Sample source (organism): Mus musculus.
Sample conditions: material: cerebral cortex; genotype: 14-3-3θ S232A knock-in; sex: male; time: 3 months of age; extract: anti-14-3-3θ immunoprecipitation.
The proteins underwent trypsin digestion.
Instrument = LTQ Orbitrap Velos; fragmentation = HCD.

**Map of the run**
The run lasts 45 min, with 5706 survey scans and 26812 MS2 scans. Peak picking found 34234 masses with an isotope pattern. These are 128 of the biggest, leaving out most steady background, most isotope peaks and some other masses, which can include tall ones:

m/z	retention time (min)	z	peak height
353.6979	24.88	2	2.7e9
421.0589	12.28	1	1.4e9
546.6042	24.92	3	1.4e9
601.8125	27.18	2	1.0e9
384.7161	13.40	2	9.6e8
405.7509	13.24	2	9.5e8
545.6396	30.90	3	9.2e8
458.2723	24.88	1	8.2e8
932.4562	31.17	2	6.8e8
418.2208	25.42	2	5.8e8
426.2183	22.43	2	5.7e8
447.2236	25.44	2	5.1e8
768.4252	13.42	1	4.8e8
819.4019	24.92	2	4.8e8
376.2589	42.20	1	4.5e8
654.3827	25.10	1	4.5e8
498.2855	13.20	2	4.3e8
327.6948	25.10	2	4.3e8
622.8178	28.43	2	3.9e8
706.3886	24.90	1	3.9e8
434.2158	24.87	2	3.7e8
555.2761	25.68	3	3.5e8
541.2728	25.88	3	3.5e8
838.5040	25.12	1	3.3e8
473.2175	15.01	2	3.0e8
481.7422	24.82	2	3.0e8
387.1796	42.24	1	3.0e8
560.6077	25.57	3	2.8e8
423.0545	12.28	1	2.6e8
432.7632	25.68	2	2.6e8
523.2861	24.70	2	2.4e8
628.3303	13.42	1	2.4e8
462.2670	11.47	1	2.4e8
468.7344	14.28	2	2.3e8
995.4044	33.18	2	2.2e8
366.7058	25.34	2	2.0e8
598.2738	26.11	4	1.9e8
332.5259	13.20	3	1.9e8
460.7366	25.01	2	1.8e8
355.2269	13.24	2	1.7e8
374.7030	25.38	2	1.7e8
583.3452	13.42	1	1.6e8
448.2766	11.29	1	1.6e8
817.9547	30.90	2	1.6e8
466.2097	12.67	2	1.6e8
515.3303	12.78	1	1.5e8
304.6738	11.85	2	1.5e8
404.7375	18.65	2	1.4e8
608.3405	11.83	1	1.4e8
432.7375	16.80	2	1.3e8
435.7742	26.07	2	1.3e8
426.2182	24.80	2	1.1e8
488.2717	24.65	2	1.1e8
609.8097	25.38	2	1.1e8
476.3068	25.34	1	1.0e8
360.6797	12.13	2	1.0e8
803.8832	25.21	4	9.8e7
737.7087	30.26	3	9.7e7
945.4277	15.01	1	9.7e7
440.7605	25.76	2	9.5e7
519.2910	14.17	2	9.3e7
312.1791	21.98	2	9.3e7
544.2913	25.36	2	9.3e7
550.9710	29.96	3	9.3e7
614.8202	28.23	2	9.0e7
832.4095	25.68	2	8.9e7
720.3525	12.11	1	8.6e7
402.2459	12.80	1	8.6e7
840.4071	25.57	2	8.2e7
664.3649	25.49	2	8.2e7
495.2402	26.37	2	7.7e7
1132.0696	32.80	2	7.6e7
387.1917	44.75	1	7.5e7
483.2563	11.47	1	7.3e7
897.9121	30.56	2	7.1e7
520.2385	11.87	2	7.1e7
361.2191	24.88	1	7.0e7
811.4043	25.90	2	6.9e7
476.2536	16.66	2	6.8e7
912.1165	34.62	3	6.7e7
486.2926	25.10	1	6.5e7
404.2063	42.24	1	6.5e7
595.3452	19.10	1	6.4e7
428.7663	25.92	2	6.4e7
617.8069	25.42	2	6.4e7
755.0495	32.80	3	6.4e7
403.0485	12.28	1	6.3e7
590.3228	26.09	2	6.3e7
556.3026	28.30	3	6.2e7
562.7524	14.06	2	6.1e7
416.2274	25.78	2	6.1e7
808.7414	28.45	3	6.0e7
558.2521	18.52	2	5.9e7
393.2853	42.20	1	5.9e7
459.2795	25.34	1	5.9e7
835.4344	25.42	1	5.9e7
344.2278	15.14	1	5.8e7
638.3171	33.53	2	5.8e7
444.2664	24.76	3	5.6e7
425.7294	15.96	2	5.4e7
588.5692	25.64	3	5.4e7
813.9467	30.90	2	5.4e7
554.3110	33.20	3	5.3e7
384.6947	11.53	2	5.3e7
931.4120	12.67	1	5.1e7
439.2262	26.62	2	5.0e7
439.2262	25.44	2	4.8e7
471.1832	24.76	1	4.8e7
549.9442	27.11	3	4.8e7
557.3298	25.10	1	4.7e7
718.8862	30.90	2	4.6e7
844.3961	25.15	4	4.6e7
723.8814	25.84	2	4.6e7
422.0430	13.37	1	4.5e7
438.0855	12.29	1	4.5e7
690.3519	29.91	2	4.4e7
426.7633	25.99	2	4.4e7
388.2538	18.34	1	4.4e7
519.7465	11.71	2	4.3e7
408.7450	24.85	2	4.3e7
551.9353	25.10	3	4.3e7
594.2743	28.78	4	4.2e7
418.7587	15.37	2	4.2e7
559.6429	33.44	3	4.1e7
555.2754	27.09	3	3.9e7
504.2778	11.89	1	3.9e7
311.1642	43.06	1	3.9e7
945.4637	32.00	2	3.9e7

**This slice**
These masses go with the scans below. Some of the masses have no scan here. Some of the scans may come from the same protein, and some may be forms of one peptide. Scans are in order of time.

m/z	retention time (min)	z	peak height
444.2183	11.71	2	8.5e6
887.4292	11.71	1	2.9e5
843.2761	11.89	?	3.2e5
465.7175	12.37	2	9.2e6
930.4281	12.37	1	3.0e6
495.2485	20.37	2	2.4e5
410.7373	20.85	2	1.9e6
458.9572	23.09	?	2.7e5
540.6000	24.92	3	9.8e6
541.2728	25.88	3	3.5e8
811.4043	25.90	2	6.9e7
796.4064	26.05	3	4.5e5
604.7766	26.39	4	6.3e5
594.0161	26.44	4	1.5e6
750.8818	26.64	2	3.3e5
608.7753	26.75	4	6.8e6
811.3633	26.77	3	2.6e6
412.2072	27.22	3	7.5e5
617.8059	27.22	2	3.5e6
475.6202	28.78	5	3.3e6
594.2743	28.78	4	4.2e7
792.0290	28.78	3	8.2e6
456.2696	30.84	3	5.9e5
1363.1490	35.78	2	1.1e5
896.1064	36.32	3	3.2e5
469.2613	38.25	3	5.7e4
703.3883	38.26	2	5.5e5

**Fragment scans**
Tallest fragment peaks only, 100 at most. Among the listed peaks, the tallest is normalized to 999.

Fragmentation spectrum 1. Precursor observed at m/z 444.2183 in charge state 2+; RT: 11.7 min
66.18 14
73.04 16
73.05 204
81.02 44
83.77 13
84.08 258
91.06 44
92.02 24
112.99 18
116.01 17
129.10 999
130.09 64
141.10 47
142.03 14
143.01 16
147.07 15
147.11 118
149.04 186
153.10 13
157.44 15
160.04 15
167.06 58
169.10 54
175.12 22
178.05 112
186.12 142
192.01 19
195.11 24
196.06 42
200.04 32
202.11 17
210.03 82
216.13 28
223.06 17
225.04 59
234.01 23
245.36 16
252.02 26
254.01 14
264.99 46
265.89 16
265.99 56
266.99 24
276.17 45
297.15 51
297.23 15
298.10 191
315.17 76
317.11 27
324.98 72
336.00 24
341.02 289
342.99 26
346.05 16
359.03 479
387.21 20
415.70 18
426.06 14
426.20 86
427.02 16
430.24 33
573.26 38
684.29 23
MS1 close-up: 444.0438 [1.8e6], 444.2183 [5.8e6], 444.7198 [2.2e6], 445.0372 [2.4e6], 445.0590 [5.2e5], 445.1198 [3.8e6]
What each peak is: 147.11 -> y1 +K, 298.10 -> y2 +C[Trioxidation], 426.20 -> y3 +K, 573.26 -> y4 +F, 415.70 -> y6++ +KE, 186.12 -> b2 +GK, 315.17 -> b3 +E, 129.10 -> y1-H2O, 130.09 -> y1-NH3, 684.29 -> y5-H2O, 169.10 -> b2-NH3, 297.15 -> b3-H2O, 84.08 -> Imm-K-NH3
What it could be: {"GKEFKC[Trioxidation]K": "fairly confident, 90%"}

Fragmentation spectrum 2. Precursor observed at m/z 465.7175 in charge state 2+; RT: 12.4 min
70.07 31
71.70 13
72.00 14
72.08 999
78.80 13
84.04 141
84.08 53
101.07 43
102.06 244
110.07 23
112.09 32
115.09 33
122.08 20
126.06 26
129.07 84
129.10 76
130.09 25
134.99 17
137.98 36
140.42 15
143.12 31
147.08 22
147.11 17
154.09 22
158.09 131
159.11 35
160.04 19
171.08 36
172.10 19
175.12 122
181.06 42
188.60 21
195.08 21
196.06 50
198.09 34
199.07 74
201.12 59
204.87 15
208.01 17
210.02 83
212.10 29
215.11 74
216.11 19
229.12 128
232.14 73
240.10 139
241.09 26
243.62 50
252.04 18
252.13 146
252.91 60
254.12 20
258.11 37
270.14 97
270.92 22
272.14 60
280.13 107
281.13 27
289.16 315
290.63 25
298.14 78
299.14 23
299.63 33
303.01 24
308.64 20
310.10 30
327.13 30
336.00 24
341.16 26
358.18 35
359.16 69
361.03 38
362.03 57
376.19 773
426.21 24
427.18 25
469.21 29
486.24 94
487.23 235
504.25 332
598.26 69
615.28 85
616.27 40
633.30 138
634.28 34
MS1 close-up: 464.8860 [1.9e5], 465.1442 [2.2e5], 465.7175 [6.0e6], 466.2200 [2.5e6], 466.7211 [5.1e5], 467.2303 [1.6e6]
What each peak is: 175.12 -> y1 +R, 232.14 -> y2 +G, 289.16 -> y3 +G, 376.19 -> y4 +S, 188.60 -> y4++, 487.23 -> y5 +E[Dehydrated], 616.27 -> y6 +E, 308.64 -> y6++, 358.18 -> y7++ +V, 158.09 -> y1-NH3, 215.11 -> y2-NH3, 272.14 -> y3-NH3, 359.16 -> y4-NH3, 469.21 -> y5-H2O, 598.26 -> y6-H2O, 299.63 -> y6-H2O++, 198.09 -> b2-H2O, 199.07 -> b2-NH3, 298.14 -> b3-NH3, 427.18 -> b4-NH3, 101.07 -> a1, 201.12 -> int VE-CO, 229.12 -> int VE, 72.08 -> Imm-V, 84.04 -> Imm-E-H2O, 102.06 -> Imm-E, 112.09 -> Imm-R-NH3
What it could be: {"QSVEE[Dehydrated]SGGR": "fairly confident, 85%", "QSVEES[Dehydrated]GGR": "doubtful, 5%"}
The doubt is over which residue is modified.

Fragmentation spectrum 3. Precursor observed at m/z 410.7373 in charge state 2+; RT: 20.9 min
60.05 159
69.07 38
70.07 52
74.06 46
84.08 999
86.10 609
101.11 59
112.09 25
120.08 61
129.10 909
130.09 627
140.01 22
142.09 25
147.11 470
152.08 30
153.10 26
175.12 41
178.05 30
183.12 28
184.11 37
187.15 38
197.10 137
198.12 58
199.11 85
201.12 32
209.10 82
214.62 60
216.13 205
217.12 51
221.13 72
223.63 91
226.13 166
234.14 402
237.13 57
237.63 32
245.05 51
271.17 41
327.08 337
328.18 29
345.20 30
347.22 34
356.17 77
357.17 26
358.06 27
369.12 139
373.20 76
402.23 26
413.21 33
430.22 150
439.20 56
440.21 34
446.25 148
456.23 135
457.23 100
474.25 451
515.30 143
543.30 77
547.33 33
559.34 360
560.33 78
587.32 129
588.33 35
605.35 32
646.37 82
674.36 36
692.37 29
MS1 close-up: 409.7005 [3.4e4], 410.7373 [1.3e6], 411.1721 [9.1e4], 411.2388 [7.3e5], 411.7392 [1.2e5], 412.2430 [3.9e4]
What each peak is: 147.11 -> y1 +K, 234.14 -> y2 +S, 347.22 -> y3 +L, 474.25 -> b4, 237.63 -> b4++, 587.32 -> b5 +L, 674.36 -> b6 +S, 129.10 -> y1-H2O, 130.09 -> y1-NH3, 216.13 -> y2-H2O, 217.12 -> y2-NH3, 456.23 -> b4-H2O, 457.23 -> b4-NH3, 446.25 -> a4, 559.34 -> a5, 646.37 -> a6, 402.23 -> prec-NH3++, 60.05 -> Imm-S, 84.08 -> Imm-K-NH3, 86.10 -> Imm-L/I, 101.11 -> Imm-K, 112.09 -> Imm-R-NH3, 120.08 -> Imm-F
What it could be: {"[Delta:H(2)C(2)]-GFRSLSK": "leaning, 80%"}

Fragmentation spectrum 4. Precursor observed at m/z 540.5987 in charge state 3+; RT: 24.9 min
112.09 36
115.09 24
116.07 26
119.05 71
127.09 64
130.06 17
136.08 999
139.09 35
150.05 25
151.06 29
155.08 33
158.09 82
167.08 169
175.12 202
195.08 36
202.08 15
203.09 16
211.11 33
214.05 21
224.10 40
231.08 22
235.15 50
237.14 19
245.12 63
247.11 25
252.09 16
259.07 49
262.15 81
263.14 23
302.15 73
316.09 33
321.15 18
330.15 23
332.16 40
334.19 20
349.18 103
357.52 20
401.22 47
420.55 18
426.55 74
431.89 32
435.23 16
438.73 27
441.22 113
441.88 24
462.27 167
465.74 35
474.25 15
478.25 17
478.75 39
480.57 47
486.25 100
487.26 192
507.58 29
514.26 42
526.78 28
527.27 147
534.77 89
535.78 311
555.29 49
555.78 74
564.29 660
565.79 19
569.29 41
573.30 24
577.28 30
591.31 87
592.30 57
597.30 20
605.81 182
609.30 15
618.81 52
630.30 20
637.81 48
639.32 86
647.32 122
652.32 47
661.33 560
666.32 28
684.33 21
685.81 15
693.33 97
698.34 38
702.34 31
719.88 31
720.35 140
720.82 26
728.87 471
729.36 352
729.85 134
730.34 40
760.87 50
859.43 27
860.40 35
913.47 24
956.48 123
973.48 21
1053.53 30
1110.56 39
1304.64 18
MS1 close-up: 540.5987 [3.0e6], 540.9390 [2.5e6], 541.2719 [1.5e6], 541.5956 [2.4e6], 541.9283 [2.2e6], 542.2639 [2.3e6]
What each peak is: 175.12 -> y1 +R, 262.15 -> y2 +S, 349.18 -> y3 +S, 462.27 -> y4 +L, 591.31 -> y5 +E, 720.35 -> y6 +E, 438.73 -> y7++ +R, 487.26 -> y8++ +P, 535.78 -> y9++ +P, 564.29 -> y10++ +G, 637.81 -> y11++ +M[Oxidation], 760.87 -> y13++ +YT[Dehydrated], 158.09 -> y1-NH3, 332.16 -> y3-NH3, 573.30 -> y5-H2O, 702.34 -> y6-H2O, 859.43 -> y7-NH3, 956.48 -> y8-NH3, 478.25 -> y8-H2O++, 478.75 -> y8-NH3++, 1053.53 -> y9-NH3, 526.78 -> y9-H2O++, 527.27 -> y9-NH3++, 555.29 -> y10-H2O++, 555.78 -> y10-NH3++, 605.81 -> y11-CH4SO++, 728.87 -> y13-CH4SO++, 245.12 -> b2-H2O, 235.15 -> a2, 127.09 -> int GP-CO, 155.08 -> int GP, 231.08 -> int T[Dehydrated]M[Oxidation], 247.11 -> int YT[Dehydrated], 609.30 -> int PPREE, 112.09 -> Imm-R-NH3, 136.08 -> Imm-Y
What it could be: {"VYT[Dehydrated]M[Oxidation]GPPREELSSR": "fairly confident, 85%"}

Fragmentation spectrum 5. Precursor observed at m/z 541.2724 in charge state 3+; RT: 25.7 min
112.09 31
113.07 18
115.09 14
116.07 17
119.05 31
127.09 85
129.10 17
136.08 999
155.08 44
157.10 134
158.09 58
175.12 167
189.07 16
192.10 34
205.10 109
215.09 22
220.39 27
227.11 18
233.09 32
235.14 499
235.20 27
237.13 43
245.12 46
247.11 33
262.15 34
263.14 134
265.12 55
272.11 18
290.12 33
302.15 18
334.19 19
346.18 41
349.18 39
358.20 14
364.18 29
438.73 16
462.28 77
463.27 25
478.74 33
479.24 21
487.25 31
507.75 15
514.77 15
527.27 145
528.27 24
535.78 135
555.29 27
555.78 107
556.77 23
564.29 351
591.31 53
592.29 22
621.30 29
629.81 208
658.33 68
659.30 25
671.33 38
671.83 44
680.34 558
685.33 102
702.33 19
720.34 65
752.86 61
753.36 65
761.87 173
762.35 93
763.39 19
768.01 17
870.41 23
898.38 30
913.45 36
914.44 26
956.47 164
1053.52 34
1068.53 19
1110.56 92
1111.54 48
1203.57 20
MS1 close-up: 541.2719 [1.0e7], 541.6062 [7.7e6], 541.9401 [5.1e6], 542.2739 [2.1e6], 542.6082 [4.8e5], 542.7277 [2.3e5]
Compared with scan 4, this peptide measures about 2.02 Da heavier. Recurring here: that scan's y3, y4, y5, y6, y7++, y8++, y9++ and y10++. Moved by the same mass, divided by the ion's charge: that scan's y13++ to 761.87.
What each peak is: 175.12 -> y1 +R, 262.15 -> y2 +S, 349.18 -> y3 +S, 462.28 -> y4 +L, 591.31 -> y5 +E, 720.34 -> y6 +E, 438.73 -> y7++ +R, 487.25 -> y8++ +P, 535.78 -> y9++ +P, 564.29 -> y10++ +G, 629.81 -> y11++ +M, 680.34 -> y12++ +T, 761.87 -> y13++ +Y, 263.14 -> b2 +VY, 364.18 -> b3 +T, 158.09 -> y1-NH3, 702.33 -> y6-H2O, 956.47 -> y8-NH3, 478.74 -> y8-NH3++, 1053.52 -> y9-NH3, 527.27 -> y9-NH3++, 1110.56 -> y10-NH3, 555.29 -> y10-H2O++, 555.78 -> y10-NH3++, 621.30 -> y11-NH3++, 671.33 -> y12-H2O++, 752.86 -> y13-H2O++, 753.36 -> y13-NH3++, 245.12 -> b2-H2O, 346.18 -> b3-H2O, 671.83 -> b12-H2O++, 235.14 -> a2, 127.09 -> int GP-CO, 155.08 -> int GP, 189.07 -> int MG, 205.10 -> int TM-CO, 215.09 -> int TM-H2O, 233.09 -> int TM, 247.11 -> int YT-H2O, 265.12 -> int YT, 272.11 -> int TMG-H2O, 290.12 -> int TMG, 112.09 -> Imm-R-NH3, 136.08 -> Imm-Y
What it could be: {"VYTMGPPREELSSR": "confident, 99%"}

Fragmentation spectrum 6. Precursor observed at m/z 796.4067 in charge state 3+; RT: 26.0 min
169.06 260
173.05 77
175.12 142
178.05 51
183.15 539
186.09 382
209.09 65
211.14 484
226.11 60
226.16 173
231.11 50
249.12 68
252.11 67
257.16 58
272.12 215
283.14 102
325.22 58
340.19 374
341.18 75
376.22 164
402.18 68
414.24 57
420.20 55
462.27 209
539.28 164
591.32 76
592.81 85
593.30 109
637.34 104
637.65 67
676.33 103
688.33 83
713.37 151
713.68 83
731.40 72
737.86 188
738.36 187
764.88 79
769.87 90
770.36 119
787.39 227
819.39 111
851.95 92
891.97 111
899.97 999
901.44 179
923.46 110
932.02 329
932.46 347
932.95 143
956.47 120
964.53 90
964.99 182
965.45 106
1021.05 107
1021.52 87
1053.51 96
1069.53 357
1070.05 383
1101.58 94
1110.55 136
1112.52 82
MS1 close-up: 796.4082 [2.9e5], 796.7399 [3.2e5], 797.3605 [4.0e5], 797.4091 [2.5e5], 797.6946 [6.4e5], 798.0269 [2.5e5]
What each peak is: 175.12 -> y1 +R, 462.27 -> y4 +LSS, 591.32 -> y5 +E, 688.33 -> y12++, 769.87 -> y13++ +Y, 819.39 -> y14++ +V, 1101.58 -> y19++, 186.09 -> b2 +GQ, 283.14 -> b3 +P, 956.47 -> y8-NH3, 1053.51 -> y9-NH3, 1110.55 -> y10-NH3, 737.86 -> y13-CH4SO++, 923.46 -> y16-NH3++, 169.06 -> b2-NH3
What it could be: {"GQPLEPKVYTM[Oxidation]GPPREELSSR": "doubtful, 35%"}

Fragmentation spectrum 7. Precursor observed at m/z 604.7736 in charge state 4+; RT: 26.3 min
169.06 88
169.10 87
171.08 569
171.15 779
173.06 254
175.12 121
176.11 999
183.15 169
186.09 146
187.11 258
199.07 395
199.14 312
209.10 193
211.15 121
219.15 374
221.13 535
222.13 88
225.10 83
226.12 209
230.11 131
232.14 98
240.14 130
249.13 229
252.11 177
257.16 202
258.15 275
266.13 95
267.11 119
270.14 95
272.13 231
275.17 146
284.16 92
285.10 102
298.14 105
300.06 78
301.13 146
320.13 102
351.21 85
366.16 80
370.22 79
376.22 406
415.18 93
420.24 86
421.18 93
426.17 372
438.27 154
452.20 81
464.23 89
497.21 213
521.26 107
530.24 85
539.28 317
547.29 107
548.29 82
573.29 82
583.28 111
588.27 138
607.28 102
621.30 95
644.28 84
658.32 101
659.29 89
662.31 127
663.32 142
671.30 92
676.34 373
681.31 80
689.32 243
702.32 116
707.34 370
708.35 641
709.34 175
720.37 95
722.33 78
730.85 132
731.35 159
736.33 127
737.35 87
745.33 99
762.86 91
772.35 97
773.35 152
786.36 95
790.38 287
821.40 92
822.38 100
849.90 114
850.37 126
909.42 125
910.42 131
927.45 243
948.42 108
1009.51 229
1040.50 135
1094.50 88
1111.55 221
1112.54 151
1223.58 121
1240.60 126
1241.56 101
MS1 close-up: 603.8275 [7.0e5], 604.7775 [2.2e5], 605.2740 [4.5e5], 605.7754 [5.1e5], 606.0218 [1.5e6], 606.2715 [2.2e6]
What each peak is: 275.17 -> y2 +QK, 376.22 -> y3 +T, 539.28 -> y4 +Y, 270.14 -> y4++, 676.34 -> y5 +H, 226.12 -> y5+++, 790.38 -> y6 +N, 927.45 -> y7 +H, 464.23 -> y7++, 1111.55 -> y9 +AL, 1240.60 -> y10 +E, 689.32 -> y11++ +H, 762.86 -> y12++ +M[Oxidation], 199.07 -> b2 +[Delta:H(2)C(2)]-GD, 298.14 -> b3 +V, 745.33 -> b13++, 257.16 -> y2-H2O, 258.15 -> y2-NH3, 521.26 -> y4-H2O, 773.35 -> y6-NH3, 909.42 -> y7-H2O, 910.42 -> y7-NH3, 1223.58 -> y10-NH3, 736.33 -> b13-H2O++, 171.08 -> a2
What it could be: {"[Delta:H(2)C(2)]-GDVFTC[Carbamidomethyl]SVM[Oxidation]HEALHNHYTQK": "leaning, 80%"}

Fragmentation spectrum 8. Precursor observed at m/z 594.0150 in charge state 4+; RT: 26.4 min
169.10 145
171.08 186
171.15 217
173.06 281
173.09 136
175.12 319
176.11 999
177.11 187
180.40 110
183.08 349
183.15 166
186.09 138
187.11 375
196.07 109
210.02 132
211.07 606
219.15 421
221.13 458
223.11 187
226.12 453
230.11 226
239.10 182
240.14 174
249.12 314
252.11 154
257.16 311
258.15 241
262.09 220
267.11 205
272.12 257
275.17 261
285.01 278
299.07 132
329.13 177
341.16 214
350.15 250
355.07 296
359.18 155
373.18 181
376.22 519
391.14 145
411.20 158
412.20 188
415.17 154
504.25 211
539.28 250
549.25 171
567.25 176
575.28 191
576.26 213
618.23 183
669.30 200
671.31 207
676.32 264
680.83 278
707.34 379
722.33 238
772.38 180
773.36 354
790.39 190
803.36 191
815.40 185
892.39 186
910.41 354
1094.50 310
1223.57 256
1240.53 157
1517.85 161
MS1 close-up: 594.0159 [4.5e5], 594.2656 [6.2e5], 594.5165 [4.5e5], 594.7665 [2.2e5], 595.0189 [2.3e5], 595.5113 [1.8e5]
What each peak is: 275.17 -> y2 +QK, 376.22 -> y3 +T, 539.28 -> y4 +Y, 226.12 -> y5+++ +H, 773.36 -> y6 +N[Ammonia-loss], 910.41 -> y7 +H, 1223.57 -> y10 +EAL, 680.83 -> y11++ +H, 173.06 -> b2 +GD, 272.12 -> b3 +V, 257.16 -> y2-H2O, 258.15 -> y2-NH3, 892.39 -> y7-H2O
What it could be: {"GDVFTC[Carbamidomethyl]SVM[Oxidation]HEALHN[Ammonia-loss]HYTQK": "leaning, 70%"}

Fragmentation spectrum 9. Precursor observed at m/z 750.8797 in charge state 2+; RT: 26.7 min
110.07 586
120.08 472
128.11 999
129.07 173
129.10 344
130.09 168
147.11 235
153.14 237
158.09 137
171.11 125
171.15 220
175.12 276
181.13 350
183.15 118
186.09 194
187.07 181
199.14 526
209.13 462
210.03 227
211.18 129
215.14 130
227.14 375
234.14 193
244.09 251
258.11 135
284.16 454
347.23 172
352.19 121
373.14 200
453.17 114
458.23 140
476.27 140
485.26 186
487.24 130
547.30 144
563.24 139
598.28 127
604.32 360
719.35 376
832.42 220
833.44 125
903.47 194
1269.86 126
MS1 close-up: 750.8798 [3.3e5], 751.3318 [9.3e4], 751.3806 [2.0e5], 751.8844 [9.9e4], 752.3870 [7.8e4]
What each peak is: 147.11 -> y1 +K, 234.14 -> y2 +S, 347.23 -> y3 +L, 476.27 -> y4 +E, 547.30 -> y5 +A, 604.32 -> y6 +G, 719.35 -> y7 +D, 903.47 -> y9 +AI, 227.14 -> b2 +[Acetyl]-LA, 284.16 -> b3 +G, 598.28 -> b6 +EGQ, 129.10 -> y1-H2O, 130.09 -> y1-NH3, 209.13 -> b2-H2O, 128.11 -> a1, 199.14 -> a2, 129.07 -> int AG, 158.09 -> int GQ-CO, 186.09 -> int GQ, 187.07 -> int GE, 244.09 -> int GEG, 258.11 -> int AGE, 373.14 -> int DGAE
What it could be: {"[Acetyl]-LAGEGQAIDGAELSK": "fairly confident, 90%"}

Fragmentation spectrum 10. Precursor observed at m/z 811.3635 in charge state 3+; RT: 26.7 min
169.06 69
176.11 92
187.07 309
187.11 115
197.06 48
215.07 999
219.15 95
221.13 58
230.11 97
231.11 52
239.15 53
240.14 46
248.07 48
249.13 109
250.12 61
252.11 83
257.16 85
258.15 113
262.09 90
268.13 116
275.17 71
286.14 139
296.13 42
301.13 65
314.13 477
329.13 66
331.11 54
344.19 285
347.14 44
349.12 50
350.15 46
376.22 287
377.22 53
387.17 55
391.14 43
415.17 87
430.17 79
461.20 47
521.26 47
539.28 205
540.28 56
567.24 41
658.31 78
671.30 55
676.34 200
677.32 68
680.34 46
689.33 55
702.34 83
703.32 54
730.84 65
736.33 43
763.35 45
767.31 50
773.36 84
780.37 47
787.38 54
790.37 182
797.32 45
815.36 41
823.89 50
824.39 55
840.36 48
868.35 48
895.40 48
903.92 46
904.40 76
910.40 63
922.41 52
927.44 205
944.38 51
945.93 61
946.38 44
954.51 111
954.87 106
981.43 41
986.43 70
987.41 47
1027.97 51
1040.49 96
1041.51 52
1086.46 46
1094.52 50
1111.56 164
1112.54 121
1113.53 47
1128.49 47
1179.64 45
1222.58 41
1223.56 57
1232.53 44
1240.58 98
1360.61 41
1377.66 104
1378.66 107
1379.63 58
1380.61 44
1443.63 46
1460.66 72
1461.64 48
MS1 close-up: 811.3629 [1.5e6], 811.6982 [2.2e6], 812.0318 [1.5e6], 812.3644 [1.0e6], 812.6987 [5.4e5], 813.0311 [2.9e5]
What each peak is: 275.17 -> y2 +QK, 376.22 -> y3 +T, 539.28 -> y4 +Y, 676.34 -> y5 +H, 790.37 -> y6 +N, 927.44 -> y7 +H, 1111.56 -> y9 +AL, 1240.58 -> y10 +E, 1377.66 -> y11 +H, 689.33 -> y11++, 986.43 -> y16++, 215.07 -> b2 +[Acetyl]-GD, 314.13 -> b3 +V, 461.20 -> b4 +F, 257.16 -> y2-H2O, 521.26 -> y4-H2O, 773.36 -> y6-NH3, 910.40 -> y7-NH3, 1094.52 -> y9-NH3, 1222.58 -> y10-H2O, 1223.56 -> y10-NH3, 1360.61 -> y11-NH3, 680.34 -> y11-H2O++, 197.06 -> b2-H2O, 296.13 -> b3-H2O, 187.07 -> a2, 286.14 -> a3, 187.11 -> int SV, 230.11 -> int TQ, 248.07 -> int C[Carbamidomethyl]S, 252.11 -> int HN, 262.09 -> int TC[Carbamidomethyl], 301.13 -> int HY, 329.13 -> int C[Carbamidomethyl]SV-H2O, 331.11 -> int TC[Carbamidomethyl]S-H2O, 347.14 -> int C[Carbamidomethyl]SV, 349.12 -> int TC[Carbamidomethyl]S, 415.17 -> int NHY, 1378.66 -> y11 isotope
What it could be: {"[Acetyl]-GDVFTC[Carbamidomethyl]SVM[Oxidation]HEALHNHYTQK": "fairly confident, 90%"}

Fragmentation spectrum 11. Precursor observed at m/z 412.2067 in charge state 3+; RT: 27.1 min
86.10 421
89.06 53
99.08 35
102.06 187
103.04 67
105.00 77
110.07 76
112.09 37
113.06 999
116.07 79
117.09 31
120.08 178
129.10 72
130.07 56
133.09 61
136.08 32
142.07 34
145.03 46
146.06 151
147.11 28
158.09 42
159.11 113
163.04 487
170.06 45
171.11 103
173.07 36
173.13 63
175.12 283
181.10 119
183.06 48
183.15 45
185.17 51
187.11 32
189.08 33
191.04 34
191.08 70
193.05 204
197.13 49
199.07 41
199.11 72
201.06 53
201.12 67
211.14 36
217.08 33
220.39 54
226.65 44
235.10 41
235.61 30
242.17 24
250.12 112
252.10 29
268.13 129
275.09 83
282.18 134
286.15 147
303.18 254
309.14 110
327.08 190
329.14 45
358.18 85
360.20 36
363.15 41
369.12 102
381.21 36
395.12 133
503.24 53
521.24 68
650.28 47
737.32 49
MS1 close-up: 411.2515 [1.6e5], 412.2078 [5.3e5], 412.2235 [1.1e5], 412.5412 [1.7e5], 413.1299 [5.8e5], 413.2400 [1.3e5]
What each peak is: 175.12 -> y1 +R, 303.18 -> y2 +Q, 521.24 -> y3 +W[Dioxidation], 650.28 -> y4 +E, 737.32 -> y5 +S, 201.12 -> b2 +LS, 158.09 -> y1-NH3, 286.15 -> y2-NH3, 282.18 -> b3-H2O, 173.13 -> a2, 86.10 -> Imm-L/I, 102.06 -> Imm-E, 112.09 -> Imm-R-NH3
What it could be: {"LSVPTSEW[Dioxidation]QR": "fairly confident, 90%"}

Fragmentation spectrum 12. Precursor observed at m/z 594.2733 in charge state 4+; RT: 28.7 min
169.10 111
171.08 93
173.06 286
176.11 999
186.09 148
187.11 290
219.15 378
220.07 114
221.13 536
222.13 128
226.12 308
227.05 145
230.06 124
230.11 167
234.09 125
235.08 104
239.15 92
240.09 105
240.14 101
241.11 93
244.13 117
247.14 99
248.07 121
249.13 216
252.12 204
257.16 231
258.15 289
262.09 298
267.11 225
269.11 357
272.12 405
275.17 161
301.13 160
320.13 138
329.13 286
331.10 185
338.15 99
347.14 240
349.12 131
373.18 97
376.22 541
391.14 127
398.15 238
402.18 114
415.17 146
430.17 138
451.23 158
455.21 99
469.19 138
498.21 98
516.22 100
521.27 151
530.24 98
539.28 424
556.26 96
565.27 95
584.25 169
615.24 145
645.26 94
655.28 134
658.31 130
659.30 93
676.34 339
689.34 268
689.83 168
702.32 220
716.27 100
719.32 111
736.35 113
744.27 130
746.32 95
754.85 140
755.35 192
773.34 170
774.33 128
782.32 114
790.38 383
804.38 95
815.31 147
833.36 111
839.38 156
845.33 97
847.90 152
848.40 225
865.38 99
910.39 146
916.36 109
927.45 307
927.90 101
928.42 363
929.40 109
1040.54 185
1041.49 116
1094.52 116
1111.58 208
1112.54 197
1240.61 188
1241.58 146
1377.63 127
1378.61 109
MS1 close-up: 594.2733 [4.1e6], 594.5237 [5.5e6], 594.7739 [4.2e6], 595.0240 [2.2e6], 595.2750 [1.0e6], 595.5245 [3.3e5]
Relative to scan 10, the neutral mass is about 58.00 Da lighter. Shared peaks include scan 10's y2, y3, y4, y5, y6, y7, y9 and y11++.
What each peak is: 275.17 -> y2 +QK, 376.22 -> y3 +T, 539.28 -> y4 +Y, 676.34 -> y5 +H, 226.12 -> y5+++, 790.38 -> y6 +N, 927.45 -> y7 +H, 1040.54 -> y8 +L, 1111.58 -> y9 +A, 1240.61 -> y10 +E, 689.34 -> y11++ +H, 754.85 -> y12++ +M, 804.38 -> y13++ +V, 847.90 -> y14++ +S, 173.06 -> b2 +GD, 272.12 -> b3 +V, 257.16 -> y2-H2O, 521.27 -> y4-H2O, 659.30 -> y5-NH3, 1094.52 -> y9-NH3, 839.38 -> y14-NH3++, 244.13 -> a3, 320.13 -> int HEA-H2O, 329.13 -> int C[Carbamidomethyl]SV-H2O, 338.15 -> int HEA, 347.14 -> int C[Carbamidomethyl]SV, 349.12 -> int TC[Carbamidomethyl]S, 398.15 -> int MHE, 402.18 -> int HYT, 415.17 -> int NHY, 451.23 -> int HEAL, 455.21 -> int SVMH, 469.19 -> int MHEA, 516.22 -> int NHYT, 755.35 -> y12++ isotope, 848.40 -> y14++ isotope
What it could be: {"GDVFTC[Carbamidomethyl]SVMHEALHNHYTQK": "confident, 99%"}

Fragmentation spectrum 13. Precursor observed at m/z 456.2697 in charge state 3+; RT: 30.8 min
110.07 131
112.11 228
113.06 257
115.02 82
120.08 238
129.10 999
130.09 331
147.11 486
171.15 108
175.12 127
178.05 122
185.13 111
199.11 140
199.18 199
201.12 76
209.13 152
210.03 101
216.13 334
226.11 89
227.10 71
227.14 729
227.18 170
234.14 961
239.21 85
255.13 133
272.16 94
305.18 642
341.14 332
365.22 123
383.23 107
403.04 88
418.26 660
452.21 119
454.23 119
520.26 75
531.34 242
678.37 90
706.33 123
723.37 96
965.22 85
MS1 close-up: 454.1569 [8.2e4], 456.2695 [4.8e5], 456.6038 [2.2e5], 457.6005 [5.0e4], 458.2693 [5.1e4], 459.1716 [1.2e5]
What each peak is: 147.11 -> y1 +K, 234.14 -> y2 +S, 305.18 -> y3 +A, 418.26 -> y4 +L, 531.34 -> y5 +L, 255.13 -> b2 +[Delta:H(2)C(2)]-DL, 383.23 -> b3 +K, 723.37 -> b6 +PEN, 129.10 -> y1-H2O, 130.09 -> y1-NH3, 216.13 -> y2-H2O, 365.22 -> b3-H2O, 706.33 -> b6-NH3, 227.14 -> a2, 185.13 -> int LA, 272.16 -> int LAS, 341.14 -> int PEN, 454.23 -> int PENL
What it could be: {"[Delta:H(2)C(2)]-DLKPENLLLASK": "leaning, 80%"}

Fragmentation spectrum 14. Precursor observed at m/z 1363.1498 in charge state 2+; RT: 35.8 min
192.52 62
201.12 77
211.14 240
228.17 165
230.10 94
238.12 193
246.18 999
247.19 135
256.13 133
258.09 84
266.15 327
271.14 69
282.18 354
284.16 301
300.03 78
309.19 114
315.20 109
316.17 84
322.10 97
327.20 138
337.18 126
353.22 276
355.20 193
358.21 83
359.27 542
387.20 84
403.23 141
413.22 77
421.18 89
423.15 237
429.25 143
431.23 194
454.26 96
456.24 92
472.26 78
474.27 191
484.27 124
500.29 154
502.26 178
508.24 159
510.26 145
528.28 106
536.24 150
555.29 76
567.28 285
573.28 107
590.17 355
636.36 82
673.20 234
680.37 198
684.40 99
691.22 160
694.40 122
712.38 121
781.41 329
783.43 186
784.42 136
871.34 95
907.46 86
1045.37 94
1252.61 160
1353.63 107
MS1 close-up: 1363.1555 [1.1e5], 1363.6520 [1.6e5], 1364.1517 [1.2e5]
What each peak is: 246.18 -> y2 +VK, 359.27 -> y3 +L, 510.26 -> y4 +C[Trioxidation], 567.28 -> y5 +G, 680.37 -> y6 +L, 781.41 -> y7 +T, 256.13 -> b3 +APS, 355.20 -> b4 +V, 502.26 -> b5 +F, 783.43 -> b8 +PLA, 228.17 -> y2-H2O, 238.12 -> b3-H2O, 337.18 -> b4-H2O, 694.40 -> b7-H2O, 474.27 -> a5, 266.15 -> int PSV-H2O, 282.18 -> int PLA, 284.16 -> int PSV, 358.21 -> int FPL, 421.18 -> int GC[Trioxidation]LV, 423.15 -> int TLGC[Trioxidation], 429.25 -> int FPLA, 431.23 -> int PSVF, 528.28 -> int PSVFP, 573.28 -> int PSSTVT, 691.22 -> int PC[Carbamidomethyl]C[Carbamidomethyl]GDT
What it could be: {"APSVFPLAPC[Carbamidomethyl]C[Carbamidomethyl]GDTPSSTVTLGC[Trioxidation]LVK": "tentative, 40%"}

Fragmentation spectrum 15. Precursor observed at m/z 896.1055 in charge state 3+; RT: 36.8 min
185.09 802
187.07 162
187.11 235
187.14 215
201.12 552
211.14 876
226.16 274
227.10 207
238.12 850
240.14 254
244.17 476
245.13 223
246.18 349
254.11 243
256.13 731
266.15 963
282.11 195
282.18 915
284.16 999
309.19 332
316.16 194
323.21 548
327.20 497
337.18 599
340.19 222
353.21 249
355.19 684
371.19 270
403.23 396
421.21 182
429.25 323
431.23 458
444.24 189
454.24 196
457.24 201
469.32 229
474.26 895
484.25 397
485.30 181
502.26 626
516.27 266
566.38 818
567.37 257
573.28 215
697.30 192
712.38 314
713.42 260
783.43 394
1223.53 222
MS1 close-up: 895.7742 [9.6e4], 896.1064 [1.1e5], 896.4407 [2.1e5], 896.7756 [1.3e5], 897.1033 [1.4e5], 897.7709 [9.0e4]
What each peak is: 457.24 -> y3 +YFK, 316.16 -> y5++ +SS, 211.14 -> b2 +LP, 454.24 -> b8++, 502.26 -> b9-H2O++
What it could be: {"LPVDTPHFNHTKDTRYMSSYFK with an M+2 precursor": "tentative, 45%"}

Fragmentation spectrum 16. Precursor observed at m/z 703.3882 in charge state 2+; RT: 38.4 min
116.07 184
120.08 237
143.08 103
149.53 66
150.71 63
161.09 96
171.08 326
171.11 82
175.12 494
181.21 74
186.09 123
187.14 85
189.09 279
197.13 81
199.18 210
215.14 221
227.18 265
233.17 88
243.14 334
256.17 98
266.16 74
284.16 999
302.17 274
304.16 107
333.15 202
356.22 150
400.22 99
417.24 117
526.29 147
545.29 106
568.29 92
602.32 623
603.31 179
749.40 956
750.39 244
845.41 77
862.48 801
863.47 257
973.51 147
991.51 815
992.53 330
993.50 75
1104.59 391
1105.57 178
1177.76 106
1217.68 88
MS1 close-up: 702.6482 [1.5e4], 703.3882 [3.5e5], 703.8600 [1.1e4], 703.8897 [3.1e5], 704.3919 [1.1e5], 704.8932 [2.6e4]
What each peak is: 175.12 -> y1 +R, 304.16 -> y2 +E, 417.24 -> y3 +I, 545.29 -> y4 +Q, 602.32 -> y5 +G, 749.40 -> y6 +F, 862.48 -> y7 +L, 991.51 -> y8 +E, 1104.59 -> y9 +L, 1217.68 -> y10 +L, 189.09 -> b2 +ST, 302.17 -> b3 +L, 400.22 -> y3-NH3, 973.51 -> y8-H2O, 171.08 -> b2-H2O, 284.16 -> b3-H2O, 526.29 -> b5-H2O, 161.09 -> a2, 333.15 -> int FGQ, 356.22 -> int LLE, 120.08 -> Imm-F
What it could be: {"STLLELFGQIER": "confident, 99%"}

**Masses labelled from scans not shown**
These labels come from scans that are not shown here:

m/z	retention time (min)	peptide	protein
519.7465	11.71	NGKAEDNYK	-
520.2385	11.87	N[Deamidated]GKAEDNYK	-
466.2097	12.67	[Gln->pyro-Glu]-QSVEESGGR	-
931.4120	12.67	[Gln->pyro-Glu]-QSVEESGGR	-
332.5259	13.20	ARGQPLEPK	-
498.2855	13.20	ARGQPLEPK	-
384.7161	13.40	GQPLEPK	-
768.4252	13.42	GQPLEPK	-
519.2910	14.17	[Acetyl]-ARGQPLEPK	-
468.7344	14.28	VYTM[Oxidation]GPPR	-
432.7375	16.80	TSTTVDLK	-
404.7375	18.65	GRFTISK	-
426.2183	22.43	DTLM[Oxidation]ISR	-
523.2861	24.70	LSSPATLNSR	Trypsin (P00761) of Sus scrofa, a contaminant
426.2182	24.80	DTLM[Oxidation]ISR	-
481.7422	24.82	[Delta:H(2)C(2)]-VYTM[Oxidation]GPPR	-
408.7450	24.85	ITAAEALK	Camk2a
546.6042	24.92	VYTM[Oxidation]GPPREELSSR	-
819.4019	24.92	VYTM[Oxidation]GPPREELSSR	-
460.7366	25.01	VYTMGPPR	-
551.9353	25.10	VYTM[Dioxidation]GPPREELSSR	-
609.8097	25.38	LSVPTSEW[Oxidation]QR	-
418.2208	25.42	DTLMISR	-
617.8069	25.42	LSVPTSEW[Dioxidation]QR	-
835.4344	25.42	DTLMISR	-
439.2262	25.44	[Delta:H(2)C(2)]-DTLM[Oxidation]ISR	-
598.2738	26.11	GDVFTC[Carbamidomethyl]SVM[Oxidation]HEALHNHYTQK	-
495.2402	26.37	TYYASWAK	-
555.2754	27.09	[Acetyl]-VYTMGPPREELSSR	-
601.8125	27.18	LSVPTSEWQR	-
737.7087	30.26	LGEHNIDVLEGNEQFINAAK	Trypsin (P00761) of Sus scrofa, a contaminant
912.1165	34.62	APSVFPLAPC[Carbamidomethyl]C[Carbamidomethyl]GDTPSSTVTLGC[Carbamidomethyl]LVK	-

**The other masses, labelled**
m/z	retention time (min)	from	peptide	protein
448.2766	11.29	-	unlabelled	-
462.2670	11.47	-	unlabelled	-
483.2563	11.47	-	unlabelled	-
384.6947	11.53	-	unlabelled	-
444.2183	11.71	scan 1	GKEFKC[Trioxidation]K	-
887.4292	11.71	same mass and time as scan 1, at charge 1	GKEFKC[Trioxidation]K	-
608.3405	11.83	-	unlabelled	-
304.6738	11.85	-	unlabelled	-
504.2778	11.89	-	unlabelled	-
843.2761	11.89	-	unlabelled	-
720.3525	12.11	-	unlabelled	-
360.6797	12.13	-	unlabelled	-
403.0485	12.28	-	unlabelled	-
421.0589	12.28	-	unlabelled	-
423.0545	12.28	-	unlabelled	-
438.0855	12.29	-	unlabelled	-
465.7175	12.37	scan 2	QSVEE[Dehydrated]SGGR (site uncertain)	-
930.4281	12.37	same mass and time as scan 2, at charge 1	QSVEE[Dehydrated]SGGR (site uncertain)	-
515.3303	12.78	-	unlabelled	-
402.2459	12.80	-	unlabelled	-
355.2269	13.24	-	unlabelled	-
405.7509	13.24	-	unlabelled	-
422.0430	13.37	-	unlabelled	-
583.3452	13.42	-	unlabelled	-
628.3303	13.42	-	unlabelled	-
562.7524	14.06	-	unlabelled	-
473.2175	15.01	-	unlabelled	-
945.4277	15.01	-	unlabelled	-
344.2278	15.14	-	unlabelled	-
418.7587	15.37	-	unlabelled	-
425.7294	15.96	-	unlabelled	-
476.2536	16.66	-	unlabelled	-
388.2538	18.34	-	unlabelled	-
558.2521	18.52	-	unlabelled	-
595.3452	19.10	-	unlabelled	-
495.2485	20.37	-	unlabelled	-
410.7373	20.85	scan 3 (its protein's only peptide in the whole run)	[Delta:H(2)C(2)]-GFRSLSK (uncertain)	Cylc1, if the peptide is right (rests on one peptide)
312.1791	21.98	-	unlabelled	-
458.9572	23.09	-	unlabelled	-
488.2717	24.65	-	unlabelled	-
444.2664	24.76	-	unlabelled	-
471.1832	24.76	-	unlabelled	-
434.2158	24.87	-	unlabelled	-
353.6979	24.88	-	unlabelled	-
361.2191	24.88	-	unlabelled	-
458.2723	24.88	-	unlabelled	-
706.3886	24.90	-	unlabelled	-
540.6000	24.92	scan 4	VYT[Dehydrated]M[Oxidation]GPPREELSSR	-
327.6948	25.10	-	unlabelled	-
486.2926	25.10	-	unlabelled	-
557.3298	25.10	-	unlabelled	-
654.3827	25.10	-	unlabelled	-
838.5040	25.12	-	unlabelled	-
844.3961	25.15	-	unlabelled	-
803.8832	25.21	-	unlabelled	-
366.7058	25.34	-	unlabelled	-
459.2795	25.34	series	probably a PEG-type polymer or detergent, in a series 44.026 Da apart in neutral mass	-
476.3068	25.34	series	probably a PEG-type polymer or detergent, in a series 44.026 Da apart in neutral mass	-
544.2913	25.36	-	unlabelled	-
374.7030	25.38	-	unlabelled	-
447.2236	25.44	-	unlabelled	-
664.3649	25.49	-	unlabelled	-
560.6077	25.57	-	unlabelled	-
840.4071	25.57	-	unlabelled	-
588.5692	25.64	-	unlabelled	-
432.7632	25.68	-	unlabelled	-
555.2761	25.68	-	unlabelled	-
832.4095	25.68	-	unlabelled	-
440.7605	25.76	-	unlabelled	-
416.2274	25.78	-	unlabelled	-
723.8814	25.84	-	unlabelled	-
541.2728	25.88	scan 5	VYTMGPPREELSSR	-
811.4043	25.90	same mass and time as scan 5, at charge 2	VYTMGPPREELSSR	-
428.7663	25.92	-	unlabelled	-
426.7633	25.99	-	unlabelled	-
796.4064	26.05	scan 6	GQPLEPKVYTM[Oxidation]GPPREELSSR (only a guess)	-
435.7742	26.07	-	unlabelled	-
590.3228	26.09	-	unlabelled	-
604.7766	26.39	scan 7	[Delta:H(2)C(2)]-GDVFTC[Carbamidomethyl]SVM[Oxidation]HEALHNHYTQK (uncertain)	-
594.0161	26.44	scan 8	GDVFTC[Carbamidomethyl]SVM[Oxidation]HEALHN[Ammonia-loss]HYTQK (uncertain)	-
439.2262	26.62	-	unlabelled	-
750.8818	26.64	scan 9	[Acetyl]-LAGEGQAIDGAELSK	Wdr37
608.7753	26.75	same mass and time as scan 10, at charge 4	[Acetyl]-GDVFTC[Carbamidomethyl]SVM[Oxidation]HEALHNHYTQK	-
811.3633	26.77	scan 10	[Acetyl]-GDVFTC[Carbamidomethyl]SVM[Oxidation]HEALHNHYTQK	-
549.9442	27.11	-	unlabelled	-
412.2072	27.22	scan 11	LSVPTSEW[Dioxidation]QR	-
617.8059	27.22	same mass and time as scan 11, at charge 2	LSVPTSEW[Dioxidation]QR	-
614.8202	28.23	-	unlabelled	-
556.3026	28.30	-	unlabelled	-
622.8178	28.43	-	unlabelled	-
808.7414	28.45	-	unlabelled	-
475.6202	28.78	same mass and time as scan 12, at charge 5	GDVFTC[Carbamidomethyl]SVMHEALHNHYTQK	-
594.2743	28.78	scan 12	GDVFTC[Carbamidomethyl]SVMHEALHNHYTQK	-
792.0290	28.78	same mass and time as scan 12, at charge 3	GDVFTC[Carbamidomethyl]SVMHEALHNHYTQK	-
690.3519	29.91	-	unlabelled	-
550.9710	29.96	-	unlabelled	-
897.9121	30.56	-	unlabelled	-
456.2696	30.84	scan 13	[Delta:H(2)C(2)]-DLKPENLLLASK (uncertain)	Camk2a (or a close relative), if the peptide is right
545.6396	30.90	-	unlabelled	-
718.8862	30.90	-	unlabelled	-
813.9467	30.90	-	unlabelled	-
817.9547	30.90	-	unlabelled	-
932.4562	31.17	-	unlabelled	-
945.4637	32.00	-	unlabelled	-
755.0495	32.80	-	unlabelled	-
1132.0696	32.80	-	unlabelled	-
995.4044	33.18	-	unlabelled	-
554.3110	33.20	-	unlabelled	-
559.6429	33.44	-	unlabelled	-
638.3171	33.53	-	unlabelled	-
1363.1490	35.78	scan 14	APSVFPLAPC[Carbamidomethyl]C[Carbamidomethyl]GDTPSSTVTLGC[Trioxidation]LVK (only a guess)	-
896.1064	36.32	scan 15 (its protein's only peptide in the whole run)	LPVDTPHFNHTKDTRYMSSYFK with an M+2 precursor (only a guess)	Neb, if the peptide is right (rests on one peptide)
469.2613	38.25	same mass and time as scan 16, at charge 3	STLLELFGQIER	Wdr37
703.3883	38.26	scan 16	STLLELFGQIER	Wdr37
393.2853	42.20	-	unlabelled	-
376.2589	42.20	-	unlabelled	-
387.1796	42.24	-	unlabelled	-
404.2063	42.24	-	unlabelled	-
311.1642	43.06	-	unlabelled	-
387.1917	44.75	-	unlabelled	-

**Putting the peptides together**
- Scans 9 and 16: 2 peptides of WD repeat-containing protein 37 (Wdr37, Q8CBE3). These scans cover residues 56-67 and 90-104 of its 496 residues.